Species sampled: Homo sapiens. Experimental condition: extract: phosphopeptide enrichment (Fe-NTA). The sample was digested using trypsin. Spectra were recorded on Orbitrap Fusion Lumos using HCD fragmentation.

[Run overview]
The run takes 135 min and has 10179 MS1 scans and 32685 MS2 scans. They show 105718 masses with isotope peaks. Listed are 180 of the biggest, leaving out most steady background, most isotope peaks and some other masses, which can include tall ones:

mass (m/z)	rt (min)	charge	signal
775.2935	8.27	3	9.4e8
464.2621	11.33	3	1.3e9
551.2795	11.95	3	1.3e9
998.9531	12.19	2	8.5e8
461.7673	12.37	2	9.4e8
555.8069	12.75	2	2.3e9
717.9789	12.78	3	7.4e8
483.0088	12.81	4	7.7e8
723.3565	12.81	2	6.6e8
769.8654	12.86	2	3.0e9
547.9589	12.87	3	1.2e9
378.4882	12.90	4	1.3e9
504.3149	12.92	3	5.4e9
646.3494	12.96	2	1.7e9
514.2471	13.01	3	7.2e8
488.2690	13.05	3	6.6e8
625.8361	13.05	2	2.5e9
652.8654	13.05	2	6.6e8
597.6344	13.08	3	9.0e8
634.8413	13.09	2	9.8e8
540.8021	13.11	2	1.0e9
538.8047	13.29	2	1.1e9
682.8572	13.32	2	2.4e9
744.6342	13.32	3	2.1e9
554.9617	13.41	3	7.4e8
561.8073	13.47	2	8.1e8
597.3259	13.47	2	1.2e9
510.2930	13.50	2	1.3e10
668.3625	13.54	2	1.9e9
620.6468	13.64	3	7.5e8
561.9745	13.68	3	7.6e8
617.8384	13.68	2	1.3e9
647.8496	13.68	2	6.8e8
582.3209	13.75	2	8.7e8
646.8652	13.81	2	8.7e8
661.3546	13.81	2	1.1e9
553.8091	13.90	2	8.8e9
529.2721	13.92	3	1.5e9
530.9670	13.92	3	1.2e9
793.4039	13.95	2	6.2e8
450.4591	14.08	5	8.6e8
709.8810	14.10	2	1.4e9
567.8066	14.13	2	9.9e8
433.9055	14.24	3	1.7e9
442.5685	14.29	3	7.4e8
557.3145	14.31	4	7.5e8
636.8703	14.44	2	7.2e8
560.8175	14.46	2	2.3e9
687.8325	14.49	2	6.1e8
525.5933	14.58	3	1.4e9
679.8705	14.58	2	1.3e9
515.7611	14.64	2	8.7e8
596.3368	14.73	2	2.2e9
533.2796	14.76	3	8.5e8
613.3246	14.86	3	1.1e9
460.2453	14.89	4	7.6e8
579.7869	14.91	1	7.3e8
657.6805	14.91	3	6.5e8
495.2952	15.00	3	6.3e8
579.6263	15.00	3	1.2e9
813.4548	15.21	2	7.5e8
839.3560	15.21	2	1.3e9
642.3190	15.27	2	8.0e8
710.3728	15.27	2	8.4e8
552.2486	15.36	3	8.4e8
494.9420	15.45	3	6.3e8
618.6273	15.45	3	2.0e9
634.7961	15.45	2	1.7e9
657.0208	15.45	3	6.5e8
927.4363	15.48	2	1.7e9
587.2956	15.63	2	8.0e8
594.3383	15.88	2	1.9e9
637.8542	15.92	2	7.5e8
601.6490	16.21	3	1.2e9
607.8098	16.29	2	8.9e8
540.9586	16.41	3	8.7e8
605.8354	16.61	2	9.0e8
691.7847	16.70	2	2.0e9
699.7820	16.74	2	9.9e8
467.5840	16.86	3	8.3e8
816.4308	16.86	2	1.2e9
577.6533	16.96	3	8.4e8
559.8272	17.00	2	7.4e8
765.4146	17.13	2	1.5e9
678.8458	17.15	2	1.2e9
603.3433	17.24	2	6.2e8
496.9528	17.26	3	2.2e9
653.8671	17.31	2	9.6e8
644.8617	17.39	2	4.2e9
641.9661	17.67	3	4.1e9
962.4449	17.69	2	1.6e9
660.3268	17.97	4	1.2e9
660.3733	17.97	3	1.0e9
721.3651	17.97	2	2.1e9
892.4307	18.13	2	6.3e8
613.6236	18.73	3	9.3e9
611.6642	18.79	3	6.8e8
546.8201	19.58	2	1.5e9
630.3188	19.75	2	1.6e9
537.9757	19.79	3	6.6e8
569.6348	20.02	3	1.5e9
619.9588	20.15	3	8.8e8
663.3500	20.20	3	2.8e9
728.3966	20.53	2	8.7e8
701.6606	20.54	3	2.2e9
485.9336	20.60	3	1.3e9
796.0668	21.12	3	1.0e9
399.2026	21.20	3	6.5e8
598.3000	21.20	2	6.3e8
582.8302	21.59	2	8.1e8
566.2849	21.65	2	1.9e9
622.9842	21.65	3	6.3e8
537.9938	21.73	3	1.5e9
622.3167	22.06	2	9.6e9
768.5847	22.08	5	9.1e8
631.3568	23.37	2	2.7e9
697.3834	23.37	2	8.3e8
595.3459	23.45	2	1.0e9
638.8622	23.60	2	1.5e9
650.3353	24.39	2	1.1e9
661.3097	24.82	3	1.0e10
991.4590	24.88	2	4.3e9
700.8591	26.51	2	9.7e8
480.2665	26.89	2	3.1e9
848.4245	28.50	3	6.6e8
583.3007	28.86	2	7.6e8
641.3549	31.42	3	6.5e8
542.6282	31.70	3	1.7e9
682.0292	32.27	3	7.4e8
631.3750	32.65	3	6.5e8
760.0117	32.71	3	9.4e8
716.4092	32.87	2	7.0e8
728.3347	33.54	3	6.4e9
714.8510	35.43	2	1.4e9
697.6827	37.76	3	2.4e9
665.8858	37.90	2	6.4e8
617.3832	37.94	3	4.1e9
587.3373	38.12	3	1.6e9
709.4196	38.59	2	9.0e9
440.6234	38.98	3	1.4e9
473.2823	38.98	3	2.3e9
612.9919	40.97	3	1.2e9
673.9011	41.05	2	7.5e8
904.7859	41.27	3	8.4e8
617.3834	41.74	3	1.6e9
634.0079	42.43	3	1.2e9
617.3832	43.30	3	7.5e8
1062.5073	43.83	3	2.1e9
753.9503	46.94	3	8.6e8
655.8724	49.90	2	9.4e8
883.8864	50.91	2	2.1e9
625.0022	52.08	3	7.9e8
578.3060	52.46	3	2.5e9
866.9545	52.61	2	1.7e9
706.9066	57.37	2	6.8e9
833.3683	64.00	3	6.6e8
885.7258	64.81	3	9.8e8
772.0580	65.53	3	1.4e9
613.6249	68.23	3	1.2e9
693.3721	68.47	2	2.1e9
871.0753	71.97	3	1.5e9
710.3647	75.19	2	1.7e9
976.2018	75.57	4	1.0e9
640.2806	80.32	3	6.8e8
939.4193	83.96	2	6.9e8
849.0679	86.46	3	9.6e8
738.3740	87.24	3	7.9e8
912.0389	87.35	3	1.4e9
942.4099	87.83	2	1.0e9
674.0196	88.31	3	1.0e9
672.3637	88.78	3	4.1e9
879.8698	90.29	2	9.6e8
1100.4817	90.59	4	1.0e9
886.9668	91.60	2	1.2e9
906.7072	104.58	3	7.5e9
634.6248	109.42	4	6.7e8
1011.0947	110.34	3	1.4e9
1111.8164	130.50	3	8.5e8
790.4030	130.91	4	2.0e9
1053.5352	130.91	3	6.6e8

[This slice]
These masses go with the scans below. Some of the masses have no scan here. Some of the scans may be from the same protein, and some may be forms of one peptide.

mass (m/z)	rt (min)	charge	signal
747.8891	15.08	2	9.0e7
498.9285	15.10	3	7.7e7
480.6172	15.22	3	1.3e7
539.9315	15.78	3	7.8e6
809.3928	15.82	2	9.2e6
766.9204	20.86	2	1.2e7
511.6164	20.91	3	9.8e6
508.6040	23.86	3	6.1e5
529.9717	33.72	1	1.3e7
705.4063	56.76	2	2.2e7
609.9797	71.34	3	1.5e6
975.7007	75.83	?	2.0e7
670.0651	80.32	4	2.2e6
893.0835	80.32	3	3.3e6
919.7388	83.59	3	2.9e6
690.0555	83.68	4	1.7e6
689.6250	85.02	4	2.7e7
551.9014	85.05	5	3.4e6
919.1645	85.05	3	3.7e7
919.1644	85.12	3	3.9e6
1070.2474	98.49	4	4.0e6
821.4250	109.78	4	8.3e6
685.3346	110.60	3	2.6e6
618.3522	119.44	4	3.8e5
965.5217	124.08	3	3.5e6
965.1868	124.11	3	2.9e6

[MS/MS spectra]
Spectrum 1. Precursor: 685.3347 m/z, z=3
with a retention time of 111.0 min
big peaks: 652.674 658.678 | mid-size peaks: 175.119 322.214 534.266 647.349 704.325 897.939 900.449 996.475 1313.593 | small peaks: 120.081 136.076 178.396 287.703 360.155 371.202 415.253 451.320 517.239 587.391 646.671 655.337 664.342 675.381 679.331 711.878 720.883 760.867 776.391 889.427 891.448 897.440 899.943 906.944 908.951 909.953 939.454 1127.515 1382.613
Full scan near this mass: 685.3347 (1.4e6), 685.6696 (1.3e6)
First choice: [+304.2071]-IRS[+79.9663]WMGYELPFDR
Probability: 99%
Next best: none close
Source protein: Holocytochrome c-type synthase (HCCS, P53701)
Peak assignments: 652.674 (precursor-H3PO4+++); 175.119 (y(1)); 996.475 (y(8)); 1313.593 (y(10)); 647.349 (y(5)); 534.266 (y(4)); 322.214 (b(3)-H3PO4++); 704.325 (b(8)++); 415.253 (b(4)-H3PO4++); 1127.515 (y(9)); 711.878 (b(9)-H3PO4++); 655.337 (b(8)-H3PO4++); 1382.613 (y(11)-H3PO4); 371.202 (b(3)++); 760.867 (b(9)++); 517.239 (y(4)-NH3); 891.448 (b(12)-H3PO4++); 287.703 (b(2)++); 939.454 (y(7)); 776.391 (y(6)); 360.155 (int(PFD)); 136.076 (Imm-Y); 120.081 (Imm-F); 679.331 (precursor-H2O+++)

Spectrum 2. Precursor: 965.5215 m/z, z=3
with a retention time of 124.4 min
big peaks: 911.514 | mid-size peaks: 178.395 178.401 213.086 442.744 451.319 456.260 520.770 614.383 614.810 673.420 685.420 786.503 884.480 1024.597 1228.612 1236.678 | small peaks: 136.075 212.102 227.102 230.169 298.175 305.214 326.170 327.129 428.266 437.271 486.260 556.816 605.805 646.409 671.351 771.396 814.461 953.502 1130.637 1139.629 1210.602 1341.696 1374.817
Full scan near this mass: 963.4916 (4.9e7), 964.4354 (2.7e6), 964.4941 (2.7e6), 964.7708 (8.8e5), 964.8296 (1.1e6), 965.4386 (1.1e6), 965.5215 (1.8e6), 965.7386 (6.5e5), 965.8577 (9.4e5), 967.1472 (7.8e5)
First choice: [+304.2071]-SLS[+79.9663]VLSSSTIIANPDIPEAYK[+304.2071] isolated at M+1
Probability: 65%
Next best: [+304.2071]-S[+79.9663]LSVLSSSTIIANPDIPEAYK[+304.2071] isolated at M+1 - 30%
Too few site-determining ions to place the modification firmly.
Source protein: Replication protein A 70 kDa DNA-binding subunit (RPA1, P27694)
Peak assignments for the first candidate: 911.514 (y(5)); 451.319 (y(1)); 1236.678 (y(8)); 673.420 (b(4)-H3PO4); 213.086 (int(PD)); 685.420 (y(3)); 614.383 (y(2)); 884.480 (b(5)); 456.260 (y(5)++); 1228.612 (b(9)-H2O); 786.503 (b(5)-H3PO4); 1024.597 (y(6)); 771.396 (b(4)); 953.502 (b(6)-H2O); 814.461 (y(4)); 1374.817 (b(11)-H3PO4); 326.170 (int(PDI)); 227.102 (int(PE)); 1341.696 (b(10)-H2O); 212.102 (int(NP)); 327.129 (int(NPD)); 136.075 (Imm-Y); 305.214 (cleaved tag); 1139.629 (y(7))

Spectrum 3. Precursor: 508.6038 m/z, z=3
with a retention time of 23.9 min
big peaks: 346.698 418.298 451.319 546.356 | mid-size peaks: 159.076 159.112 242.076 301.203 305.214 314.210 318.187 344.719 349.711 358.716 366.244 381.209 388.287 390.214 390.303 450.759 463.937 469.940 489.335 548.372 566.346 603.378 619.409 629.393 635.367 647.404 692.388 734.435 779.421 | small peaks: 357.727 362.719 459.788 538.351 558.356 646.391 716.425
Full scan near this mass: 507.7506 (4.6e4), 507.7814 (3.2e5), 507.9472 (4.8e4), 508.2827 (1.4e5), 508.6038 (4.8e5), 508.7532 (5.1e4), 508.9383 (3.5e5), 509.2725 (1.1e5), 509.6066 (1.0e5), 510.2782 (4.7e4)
First choice: [+304.2071]-LAGTSGS[+79.9663]DK[+304.2071]
Probability: 99%
Next best: none close
Source protein: Thymocyte nuclear protein 1 (THYN1, Q9P016)
Peak assignments: 451.319 (y(1)); 346.698 (y(4)-H3PO4++); 546.356 (b(3)); 418.298 (b(1)); 692.388 (y(4)-H3PO4); 489.335 (b(2)); 647.404 (b(4)); 566.346 (y(2)); 779.421 (y(5)-H3PO4); 629.393 (b(4)-H2O); 390.214 (y(5)-H3PO4++); 305.214 (cleaved tag); 734.435 (b(5)); 318.187 (y(3)-H3PO4++); 635.367 (y(3)-H3PO4); 619.409 (a(4)); 159.076 (int(GT)); 390.303 (a(1)); 716.425 (b(5)-H2O)

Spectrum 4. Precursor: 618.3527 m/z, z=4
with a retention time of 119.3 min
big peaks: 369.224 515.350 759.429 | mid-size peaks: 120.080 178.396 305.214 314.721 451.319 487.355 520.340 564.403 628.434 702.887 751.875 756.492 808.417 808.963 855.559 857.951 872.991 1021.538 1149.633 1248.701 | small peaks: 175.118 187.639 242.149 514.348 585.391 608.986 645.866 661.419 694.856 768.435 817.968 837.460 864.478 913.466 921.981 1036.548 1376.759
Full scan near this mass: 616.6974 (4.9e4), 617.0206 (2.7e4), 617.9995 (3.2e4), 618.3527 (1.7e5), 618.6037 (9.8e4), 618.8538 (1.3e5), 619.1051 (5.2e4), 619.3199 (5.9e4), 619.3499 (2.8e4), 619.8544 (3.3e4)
First choice: [+304.2071]-PILQVINIRPITTGNS[+79.9663]PPR
Probability: 80%
Next best: [+304.2071]-PILQVINIRPITT[+79.9663]GNSPPR - 15%; [+304.2071]-PILQVINIRPIT[+79.9663]TGNSPPR - 5%
Too few site-determining ions to place the modification firmly.
Source protein: Replication protein A 70 kDa DNA-binding subunit (RPA1, P27694)
Peak assignments for the first candidate: 515.350 (b(2)); 369.224 (y(3)); 759.429 (y(14)-H3PO4++); 808.963 (y(15)-H3PO4++); 628.434 (b(3)); 756.492 (b(4)); 702.887 (y(13)-H3PO4++); 808.417 (y(14)++); 751.875 (y(13)++); 872.991 (y(16)-H3PO4++); 857.951 (y(15)++); 487.355 (a(2)); 305.214 (cleaved tag); 855.559 (b(5)); 1021.538 (y(10)-H3PO4); 242.149 (int(LQ)); 913.466 (y(16)-NH3++); 645.866 (y(12)-H3PO4++); 921.981 (y(16)++); 175.118 (y(1)); 694.856 (y(12)++)

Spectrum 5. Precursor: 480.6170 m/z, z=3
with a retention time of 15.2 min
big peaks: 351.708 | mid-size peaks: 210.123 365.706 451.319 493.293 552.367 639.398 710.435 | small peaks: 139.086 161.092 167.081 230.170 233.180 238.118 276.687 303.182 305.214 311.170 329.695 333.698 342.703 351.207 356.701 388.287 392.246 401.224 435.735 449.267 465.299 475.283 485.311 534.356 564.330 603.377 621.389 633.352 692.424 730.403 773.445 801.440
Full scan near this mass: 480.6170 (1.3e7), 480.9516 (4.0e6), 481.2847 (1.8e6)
First choice: [+304.2071]-STAS[-18.0106]PASTK[+304.2071]
Probability: 85%
Next best: something else - 15%
Source protein: MYND-type zinc finger-containing chromatin reader ZMYND8 (ZMYND8, Q9ULU4)
Peak assignments: 451.319 (y(1)); 639.398 (y(3)); 552.367 (y(2)); 493.293 (b(2)); 710.435 (y(4)); 392.246 (b(1)); 475.283 (b(2)-H2O); 564.330 (b(3)); 801.440 (b(6)); 305.214 (cleaved tag); 238.118 (int(AS[-18.0106]P)); 465.299 (a(2)); 692.424 (y(4)-H2O); 730.403 (b(5)); 276.687 (y(2)++); 633.352 (b(4)); 621.389 (y(3)-H2O); 534.356 (y(2)-H2O); 773.445 (a(6))

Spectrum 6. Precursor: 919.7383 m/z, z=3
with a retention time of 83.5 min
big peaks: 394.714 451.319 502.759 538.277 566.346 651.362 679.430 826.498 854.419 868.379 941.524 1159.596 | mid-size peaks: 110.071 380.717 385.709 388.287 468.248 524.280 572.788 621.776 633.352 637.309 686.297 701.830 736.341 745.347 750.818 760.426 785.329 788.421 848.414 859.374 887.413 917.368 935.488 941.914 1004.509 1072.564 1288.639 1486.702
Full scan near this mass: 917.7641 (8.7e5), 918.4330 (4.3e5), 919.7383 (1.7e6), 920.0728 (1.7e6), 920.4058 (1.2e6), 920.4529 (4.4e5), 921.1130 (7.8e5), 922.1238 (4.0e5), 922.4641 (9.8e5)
First choice: [+304.2071]-ATSSHFS[+79.9663]AS[+79.9663]EESMDFLDK[+304.2071]
Probability: 99%
Next best: none close
Source protein: MYND-type zinc finger-containing chromatin reader ZMYND8 (ZMYND8, Q9ULU4)
Peak assignments: 451.319 (y(1)); 566.346 (y(2)); 502.759 (b(7)-H3PO4++); 826.498 (y(4)); 941.524 (y(5)); 679.430 (y(3)); 538.277 (b(8)-H3PO4++); 394.714 (b(5)++); 651.362 (b(4)); 1159.596 (y(7)); 788.421 (b(5)); 1072.564 (y(6)); 917.368 (b(14)-H3PO4++); 621.776 (b(9)-H3PO4++); 750.818 (b(11)-H3PO4++); 110.071 (Imm-H); 935.488 (b(6)); 1288.639 (y(8)); 468.248 (b(6)++); 385.709 (b(5)-H2O++); 686.297 (b(10)-H3PO4++); 1004.509 (b(7)-H3PO4); 760.426 (a(5)); 1486.702 (y(10)-H3PO4); 633.352 (b(4)-H2O)

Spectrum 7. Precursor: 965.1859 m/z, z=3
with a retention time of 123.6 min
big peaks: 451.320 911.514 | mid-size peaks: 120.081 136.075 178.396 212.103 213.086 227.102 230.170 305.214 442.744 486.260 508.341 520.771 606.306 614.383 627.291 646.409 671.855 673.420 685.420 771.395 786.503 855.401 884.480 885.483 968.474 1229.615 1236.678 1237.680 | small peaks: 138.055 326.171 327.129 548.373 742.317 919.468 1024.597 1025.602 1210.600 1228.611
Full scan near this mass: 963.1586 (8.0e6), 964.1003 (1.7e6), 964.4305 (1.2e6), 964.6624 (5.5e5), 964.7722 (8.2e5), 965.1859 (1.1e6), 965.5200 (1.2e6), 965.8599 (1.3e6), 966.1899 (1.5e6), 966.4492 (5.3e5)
First choice: [+304.2071]-SLS[+79.9663]VLSSSTIIANPDIPEAYK[+304.2071]
Probability: 60%
Next best: [+304.2071]-S[+79.9663]LSVLSSSTIIANPDIPEAYK[+304.2071] - 30%
Too few site-determining ions to place the modification firmly.
Source protein: Replication protein A 70 kDa DNA-binding subunit (RPA1, P27694)
Peak assignments for the first candidate: 911.514 (y(5)); 451.320 (y(1)); 213.086 (int(PD)); 673.420 (b(4)-H3PO4); 614.383 (y(2)); 685.420 (y(3)); 1236.678 (y(8)); 884.480 (b(5)); 227.102 (int(PE)); 305.214 (cleaved tag); 786.503 (b(5)-H3PO4); 1229.615 (b(9)-H2O iso1); 771.395 (b(4)); 136.075 (Imm-Y); 212.103 (int(NP)); 1025.602 (y(6) iso1); 1024.597 (y(6)); 327.129 (int(NPD)); 1228.611 (b(9)-H2O); 326.171 (int(PDI))

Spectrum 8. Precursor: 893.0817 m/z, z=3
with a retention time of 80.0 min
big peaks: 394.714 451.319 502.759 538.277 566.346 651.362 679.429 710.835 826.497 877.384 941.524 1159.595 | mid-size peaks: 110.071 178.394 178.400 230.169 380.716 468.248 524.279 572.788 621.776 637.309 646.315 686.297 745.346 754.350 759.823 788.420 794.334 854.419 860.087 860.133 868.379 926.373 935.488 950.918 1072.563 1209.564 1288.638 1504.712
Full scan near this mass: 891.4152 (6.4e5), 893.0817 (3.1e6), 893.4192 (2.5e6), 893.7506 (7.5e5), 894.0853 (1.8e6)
Relative to scan 6, this peptide measures about 79.97 Da lighter. Recurring here: that scan's y(1), y(2), y(3), y(4), y(5), y(6), y(7) and y(8).
First choice: [+304.2071]-ATSSHFS[+79.9663]ASEESMDFLDK[+304.2071]
Probability: 99%
Next best: none close
Source protein: MYND-type zinc finger-containing chromatin reader ZMYND8 (ZMYND8, Q9ULU4)
Peak assignments: 877.384 (b(14)-H3PO4++); 502.759 (b(7)-H3PO4++); 451.319 (y(1)); 566.346 (y(2)); 538.277 (b(8)-H3PO4++); 826.497 (y(4)); 394.714 (b(5)++); 941.524 (y(5)); 679.429 (y(3)); 651.362 (b(4)); 710.835 (b(11)-H3PO4++); 1159.595 (y(7)); 788.420 (b(5)); 646.315 (b(10)-H3PO4++); 754.350 (b(12)-H3PO4++); 1072.563 (y(6)); 621.776 (b(9)-H2O++); 468.248 (b(6)++); 950.918 (b(15)-H3PO4++); 1288.638 (y(8)); 1504.712 (y(10)); 794.334 (b(12)-H2O++); 926.373 (b(14)++); 110.071 (Imm-H); 759.823 (b(11)++); 935.488 (b(6)); 686.297 (b(10)-H2O++)

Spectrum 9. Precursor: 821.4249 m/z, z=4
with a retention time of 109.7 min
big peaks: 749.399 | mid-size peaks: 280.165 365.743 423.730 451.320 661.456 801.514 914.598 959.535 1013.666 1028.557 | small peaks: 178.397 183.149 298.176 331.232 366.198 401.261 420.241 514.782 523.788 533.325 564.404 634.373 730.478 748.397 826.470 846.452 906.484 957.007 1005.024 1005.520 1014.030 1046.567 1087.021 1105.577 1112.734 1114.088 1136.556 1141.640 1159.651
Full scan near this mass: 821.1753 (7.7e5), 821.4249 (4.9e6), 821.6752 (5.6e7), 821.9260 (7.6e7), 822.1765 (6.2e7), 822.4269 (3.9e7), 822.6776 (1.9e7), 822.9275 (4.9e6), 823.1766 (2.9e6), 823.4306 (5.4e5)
First choice: no confident match

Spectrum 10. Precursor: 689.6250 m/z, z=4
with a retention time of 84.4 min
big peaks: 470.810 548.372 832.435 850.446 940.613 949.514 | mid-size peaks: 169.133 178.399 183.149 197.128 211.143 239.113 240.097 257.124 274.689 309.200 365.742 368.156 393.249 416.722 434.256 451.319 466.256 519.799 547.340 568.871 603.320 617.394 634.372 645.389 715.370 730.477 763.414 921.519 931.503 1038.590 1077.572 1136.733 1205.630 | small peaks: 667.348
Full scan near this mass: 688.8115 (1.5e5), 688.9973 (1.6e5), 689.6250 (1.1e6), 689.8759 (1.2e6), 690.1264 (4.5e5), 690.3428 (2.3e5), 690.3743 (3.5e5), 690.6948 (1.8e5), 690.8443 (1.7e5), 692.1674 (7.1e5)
First choice: [+304.2071]-ELSESVQQQSTPVPLIS[+79.9663]PK[+304.2071]
Probability: 99%
Next best: none close
Source protein: MYND-type zinc finger-containing chromatin reader ZMYND8 (ZMYND8, Q9ULU4)
Peak assignments: 470.810 (y(6)-H3PO4++); 850.446 (b(5)); 548.372 (y(2)); 940.613 (y(6)-H3PO4); 949.514 (b(6)); 832.435 (b(5)-H2O); 1077.572 (b(7)); 365.742 (y(4)-H3PO4++); 763.414 (b(4)); 274.689 (y(2)++); 451.319 (y(1)); 519.799 (y(6)++); 730.477 (y(4)-H3PO4); 931.503 (b(6)-H2O); 547.340 (b(2)); 617.394 (y(3)-H3PO4); 257.124 (int(QQ)); 211.143 (int(PL)); 183.149 (int(PL-CO)); 169.133 (int(PV-CO)); 309.200 (y(3)-H3PO4++); 634.372 (b(3)); 568.871 (y(8)-H3PO4++); 1136.733 (y(8)-H3PO4); 1205.630 (b(8)); 434.256 (b(1)); 715.370 (y(3)); 921.519 (a(6)); 1038.590 (y(6)); 197.128 (int(PV))

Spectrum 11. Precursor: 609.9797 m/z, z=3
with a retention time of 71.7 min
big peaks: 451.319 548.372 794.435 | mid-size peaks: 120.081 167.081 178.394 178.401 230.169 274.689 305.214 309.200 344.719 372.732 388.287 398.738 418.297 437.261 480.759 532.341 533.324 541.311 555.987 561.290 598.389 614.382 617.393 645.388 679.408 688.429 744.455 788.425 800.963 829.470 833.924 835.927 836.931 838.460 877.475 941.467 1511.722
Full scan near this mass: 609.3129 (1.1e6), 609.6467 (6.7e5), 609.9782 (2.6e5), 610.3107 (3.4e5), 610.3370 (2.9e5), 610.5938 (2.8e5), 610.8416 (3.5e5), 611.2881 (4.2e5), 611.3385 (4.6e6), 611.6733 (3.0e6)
First choice: [+304.2071]-LNFDM[+15.9949]TAS[+79.9663]PK[+304.2071]
Probability: 99%
Next best: none close
Source protein: MYND-type zinc finger-containing chromatin reader ZMYND8 (ZMYND8, Q9ULU4)
Peak assignments: 451.319 (y(1)); 794.435 (b(4)); 548.372 (y(2)); 532.341 (b(2)); 309.200 (y(3)-H3PO4++); 274.689 (y(2)++); 688.429 (y(4)-H3PO4); 617.393 (y(3)-H3PO4); 679.408 (b(3)); 418.297 (b(1)); 344.719 (y(4)-H3PO4++); 877.475 (b(5)-CH4SO); 120.081 (Imm-F); 305.214 (cleaved tag); 941.467 (b(5))

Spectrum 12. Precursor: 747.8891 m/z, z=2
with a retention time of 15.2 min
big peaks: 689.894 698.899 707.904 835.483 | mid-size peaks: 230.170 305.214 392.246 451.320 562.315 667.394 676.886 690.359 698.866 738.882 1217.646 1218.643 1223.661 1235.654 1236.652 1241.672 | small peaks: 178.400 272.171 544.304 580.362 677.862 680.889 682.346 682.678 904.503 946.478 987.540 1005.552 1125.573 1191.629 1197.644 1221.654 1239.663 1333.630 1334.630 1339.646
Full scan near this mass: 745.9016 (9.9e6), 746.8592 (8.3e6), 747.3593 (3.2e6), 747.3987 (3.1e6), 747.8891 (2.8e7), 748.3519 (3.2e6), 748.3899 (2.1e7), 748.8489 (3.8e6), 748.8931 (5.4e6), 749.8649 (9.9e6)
First choice: [+304.2071]-STS[+79.9663]PASEK[+304.2071]
Probability: 95%
Next best: none close
Source protein: MYND-type zinc finger-containing chromatin reader ZMYND8 (ZMYND8, Q9ULU4)
Peak assignments: 698.899 (precursor-H3PO4++); 835.483 (y(5)); 562.315 (b(3)-H3PO4); 451.320 (y(1)); 738.882 (precursor-H2O++); 667.394 (y(3)); 392.246 (b(1)); 305.214 (cleaved tag); 580.362 (y(2)); 904.503 (y(6)-H3PO4); 946.478 (b(7)-H3PO4); 1005.552 (y(7)-H3PO4)

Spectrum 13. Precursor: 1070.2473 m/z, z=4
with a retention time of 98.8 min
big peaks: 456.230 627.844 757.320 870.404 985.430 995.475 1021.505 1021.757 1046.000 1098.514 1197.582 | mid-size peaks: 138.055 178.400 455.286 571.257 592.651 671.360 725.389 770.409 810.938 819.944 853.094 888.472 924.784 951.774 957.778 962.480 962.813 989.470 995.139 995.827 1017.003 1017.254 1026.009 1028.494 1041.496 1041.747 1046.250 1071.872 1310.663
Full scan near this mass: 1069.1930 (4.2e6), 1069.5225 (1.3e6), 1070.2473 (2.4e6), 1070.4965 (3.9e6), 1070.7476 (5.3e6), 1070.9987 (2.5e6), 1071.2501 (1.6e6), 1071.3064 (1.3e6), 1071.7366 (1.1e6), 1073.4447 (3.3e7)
First choice: [+304.2071]-GK[+304.2071]DETDSPTVHLGLDS[+79.9663]DS[+79.9663]ESELVIDLGEDHSGR
Probability: 30%
Next best: [+304.2071]-GK[+304.2071]DETDSPTVHLGLDS[+79.9663]DSES[+79.9663]ELVIDLGEDHSGR - 30%; [+304.2071]-GK[+304.2071]DETDSPTVHLGLDSDS[+79.9663]ES[+79.9663]ELVIDLGEDHSGR - 25%
Too few site-determining ions to place the modification firmly.
Source protein: MYND-type zinc finger-containing chromatin reader ZMYND8 (ZMYND8, Q9ULU4)
Peak assignments for the first candidate: 1098.514 (y(10)); 985.430 (y(9)); 870.404 (y(8)); 627.844 (b(6)++); 757.320 (y(7)); 456.230 (y(4)); 1197.582 (y(11)); 819.944 (b(10)++); 888.472 (b(11)++); 770.409 (b(9)++); 1310.663 (y(12)); 455.286 (b(3)++); 671.360 (b(7)++); 725.389 (b(15)+++); 592.651 (b(11)+++); 810.938 (b(10)-H2O++); 571.257 (y(5))

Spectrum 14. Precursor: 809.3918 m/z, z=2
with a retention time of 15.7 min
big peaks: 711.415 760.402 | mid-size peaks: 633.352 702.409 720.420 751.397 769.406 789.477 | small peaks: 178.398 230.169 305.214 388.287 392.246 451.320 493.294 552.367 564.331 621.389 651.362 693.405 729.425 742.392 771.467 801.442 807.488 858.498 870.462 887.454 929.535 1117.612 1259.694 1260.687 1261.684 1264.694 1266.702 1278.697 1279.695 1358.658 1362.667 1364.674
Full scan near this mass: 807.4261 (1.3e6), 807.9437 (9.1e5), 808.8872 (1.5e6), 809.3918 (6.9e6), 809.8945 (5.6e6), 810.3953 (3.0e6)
Compared with scan 5, the neutral mass is about 177.94 Da heavier. Recurring here: scan 5's b(1), b(2), b(3), y(1) and y(2).
First choice: [+304.2071]-STAS[+79.9663]PAS[+79.9663]TK[+304.2071]
Probability: 98%
Next best: none close
Source protein: MYND-type zinc finger-containing chromatin reader ZMYND8 (ZMYND8, Q9ULU4)
Peak assignments: 760.402 (precursor-H3PO4++); 633.352 (b(4)-H3PO4); 789.477 (y(5)-H3PO4); 552.367 (y(2)); 621.389 (y(3)-H3PO4); 451.320 (y(1)); 564.331 (b(3)); 305.214 (cleaved tag); 392.246 (b(1)); 887.454 (y(5)); 493.294 (b(2)); 801.442 (b(6)-H3PO4)

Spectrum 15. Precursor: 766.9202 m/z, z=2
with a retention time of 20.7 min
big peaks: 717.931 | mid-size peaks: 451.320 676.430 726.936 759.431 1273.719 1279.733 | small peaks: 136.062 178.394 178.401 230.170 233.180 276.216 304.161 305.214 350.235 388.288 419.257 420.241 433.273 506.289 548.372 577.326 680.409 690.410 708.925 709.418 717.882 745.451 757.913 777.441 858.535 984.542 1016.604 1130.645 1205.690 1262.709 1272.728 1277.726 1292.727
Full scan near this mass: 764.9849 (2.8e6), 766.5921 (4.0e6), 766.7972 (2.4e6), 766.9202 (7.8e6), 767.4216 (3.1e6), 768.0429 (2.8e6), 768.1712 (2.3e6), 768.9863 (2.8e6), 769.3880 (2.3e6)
First choice: [+304.2071]-NSAIS[+79.9663]PQK[+304.2071]
Probability: 99%
Next best: none close
Source protein: Zinc finger protein 644 (ZNF644, Q9H582)
Peak assignments: 717.931 (precursor-H3PO4++); 676.430 (y(3)); 759.431 (b(5)-H3PO4); 451.320 (y(1)); 577.326 (b(3)); 690.410 (b(4)); 305.214 (cleaved tag); 419.257 (b(1)); 858.535 (y(5)-H3PO4); 745.451 (y(4)-H3PO4); 984.542 (b(7)-H3PO4); 1016.604 (y(7)-H3PO4); 506.289 (b(2)); 757.913 (precursor-H2O++)

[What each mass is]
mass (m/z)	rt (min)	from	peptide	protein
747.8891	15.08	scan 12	[+304.2071]-STS[+79.9663]PASEK[+304.2071]	ZMYND8
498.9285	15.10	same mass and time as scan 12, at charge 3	[+304.2071]-STS[+79.9663]PASEK[+304.2071]	ZMYND8
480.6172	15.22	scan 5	[+304.2071]-STAS[-18.0106]PASTK[+304.2071]	ZMYND8
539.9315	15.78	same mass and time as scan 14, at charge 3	[+304.2071]-STAS[+79.9663]PAS[+79.9663]TK[+304.2071]	ZMYND8
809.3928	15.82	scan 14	[+304.2071]-STAS[+79.9663]PAS[+79.9663]TK[+304.2071]	ZMYND8
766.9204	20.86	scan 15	[+304.2071]-NSAIS[+79.9663]PQK[+304.2071]	ZNF644
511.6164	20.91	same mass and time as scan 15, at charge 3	[+304.2071]-NSAIS[+79.9663]PQK[+304.2071]	ZNF644
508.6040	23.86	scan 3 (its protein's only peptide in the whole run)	[+304.2071]-LAGTSGS[+79.9663]DK[+304.2071]	THYN1 (rests on one peptide)
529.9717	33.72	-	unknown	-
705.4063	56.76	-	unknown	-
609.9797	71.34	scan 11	[+304.2071]-LNFDM[+15.9949]TAS[+79.9663]PK[+304.2071]	ZMYND8
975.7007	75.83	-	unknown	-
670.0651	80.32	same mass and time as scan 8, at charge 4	[+304.2071]-ATSSHFS[+79.9663]ASEESMDFLDK[+304.2071]	ZMYND8
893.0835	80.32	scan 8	[+304.2071]-ATSSHFS[+79.9663]ASEESMDFLDK[+304.2071]	ZMYND8
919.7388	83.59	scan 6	[+304.2071]-ATSSHFS[+79.9663]AS[+79.9663]EESMDFLDK[+304.2071]	ZMYND8
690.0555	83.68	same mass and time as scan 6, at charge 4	[+304.2071]-ATSSHFS[+79.9663]AS[+79.9663]EESMDFLDK[+304.2071]	ZMYND8
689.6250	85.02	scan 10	[+304.2071]-ELSESVQQQSTPVPLIS[+79.9663]PK[+304.2071]	ZMYND8
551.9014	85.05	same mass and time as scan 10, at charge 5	[+304.2071]-ELSESVQQQSTPVPLIS[+79.9663]PK[+304.2071]	ZMYND8
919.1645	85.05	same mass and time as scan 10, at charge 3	[+304.2071]-ELSESVQQQSTPVPLIS[+79.9663]PK[+304.2071]	ZMYND8
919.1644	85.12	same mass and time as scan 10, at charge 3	[+304.2071]-ELSESVQQQSTPVPLIS[+79.9663]PK[+304.2071]	ZMYND8
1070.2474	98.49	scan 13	[+304.2071]-GK[+304.2071]DETDSPTVHLGLDS[+79.9663]DS[+79.9663]ESELVIDLGEDHSGR (site uncertain)	ZMYND8
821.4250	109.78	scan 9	unknown	-
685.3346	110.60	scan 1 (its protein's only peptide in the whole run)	[+304.2071]-IRS[+79.9663]WMGYELPFDR	HCCS (rests on one peptide)
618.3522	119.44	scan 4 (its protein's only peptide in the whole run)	[+304.2071]-PILQVINIRPITTGNS[+79.9663]PPR (site uncertain)	RPA1 (rests on one peptide)
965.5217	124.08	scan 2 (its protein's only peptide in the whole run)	[+304.2071]-SLS[+79.9663]VLSSSTIIANPDIPEAYK[+304.2071] isolated at M+1 (site uncertain)	RPA1 (rests on one peptide)
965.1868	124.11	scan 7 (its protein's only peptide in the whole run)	[+304.2071]-SLS[+79.9663]VLSSSTIIANPDIPEAYK[+304.2071] (site uncertain)	RPA1 (rests on one peptide)

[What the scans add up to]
- Scans 2, 4 and 7: 2 peptides of Replication protein A 70 kDa DNA-binding subunit (RPA1, P27694). These scans cover residues 23-41 and 390-410 of its 616 residues.
- Scans 5, 6, 8, 10, 11, 12, 13 and 14: 6 peptides of MYND-type zinc finger-containing chromatin reader ZMYND8 (ZMYND8, Q9ULU4). These scans cover residues 399-408, 454-480, 531-549, 650-657 and 692-724 of its 1186 residues.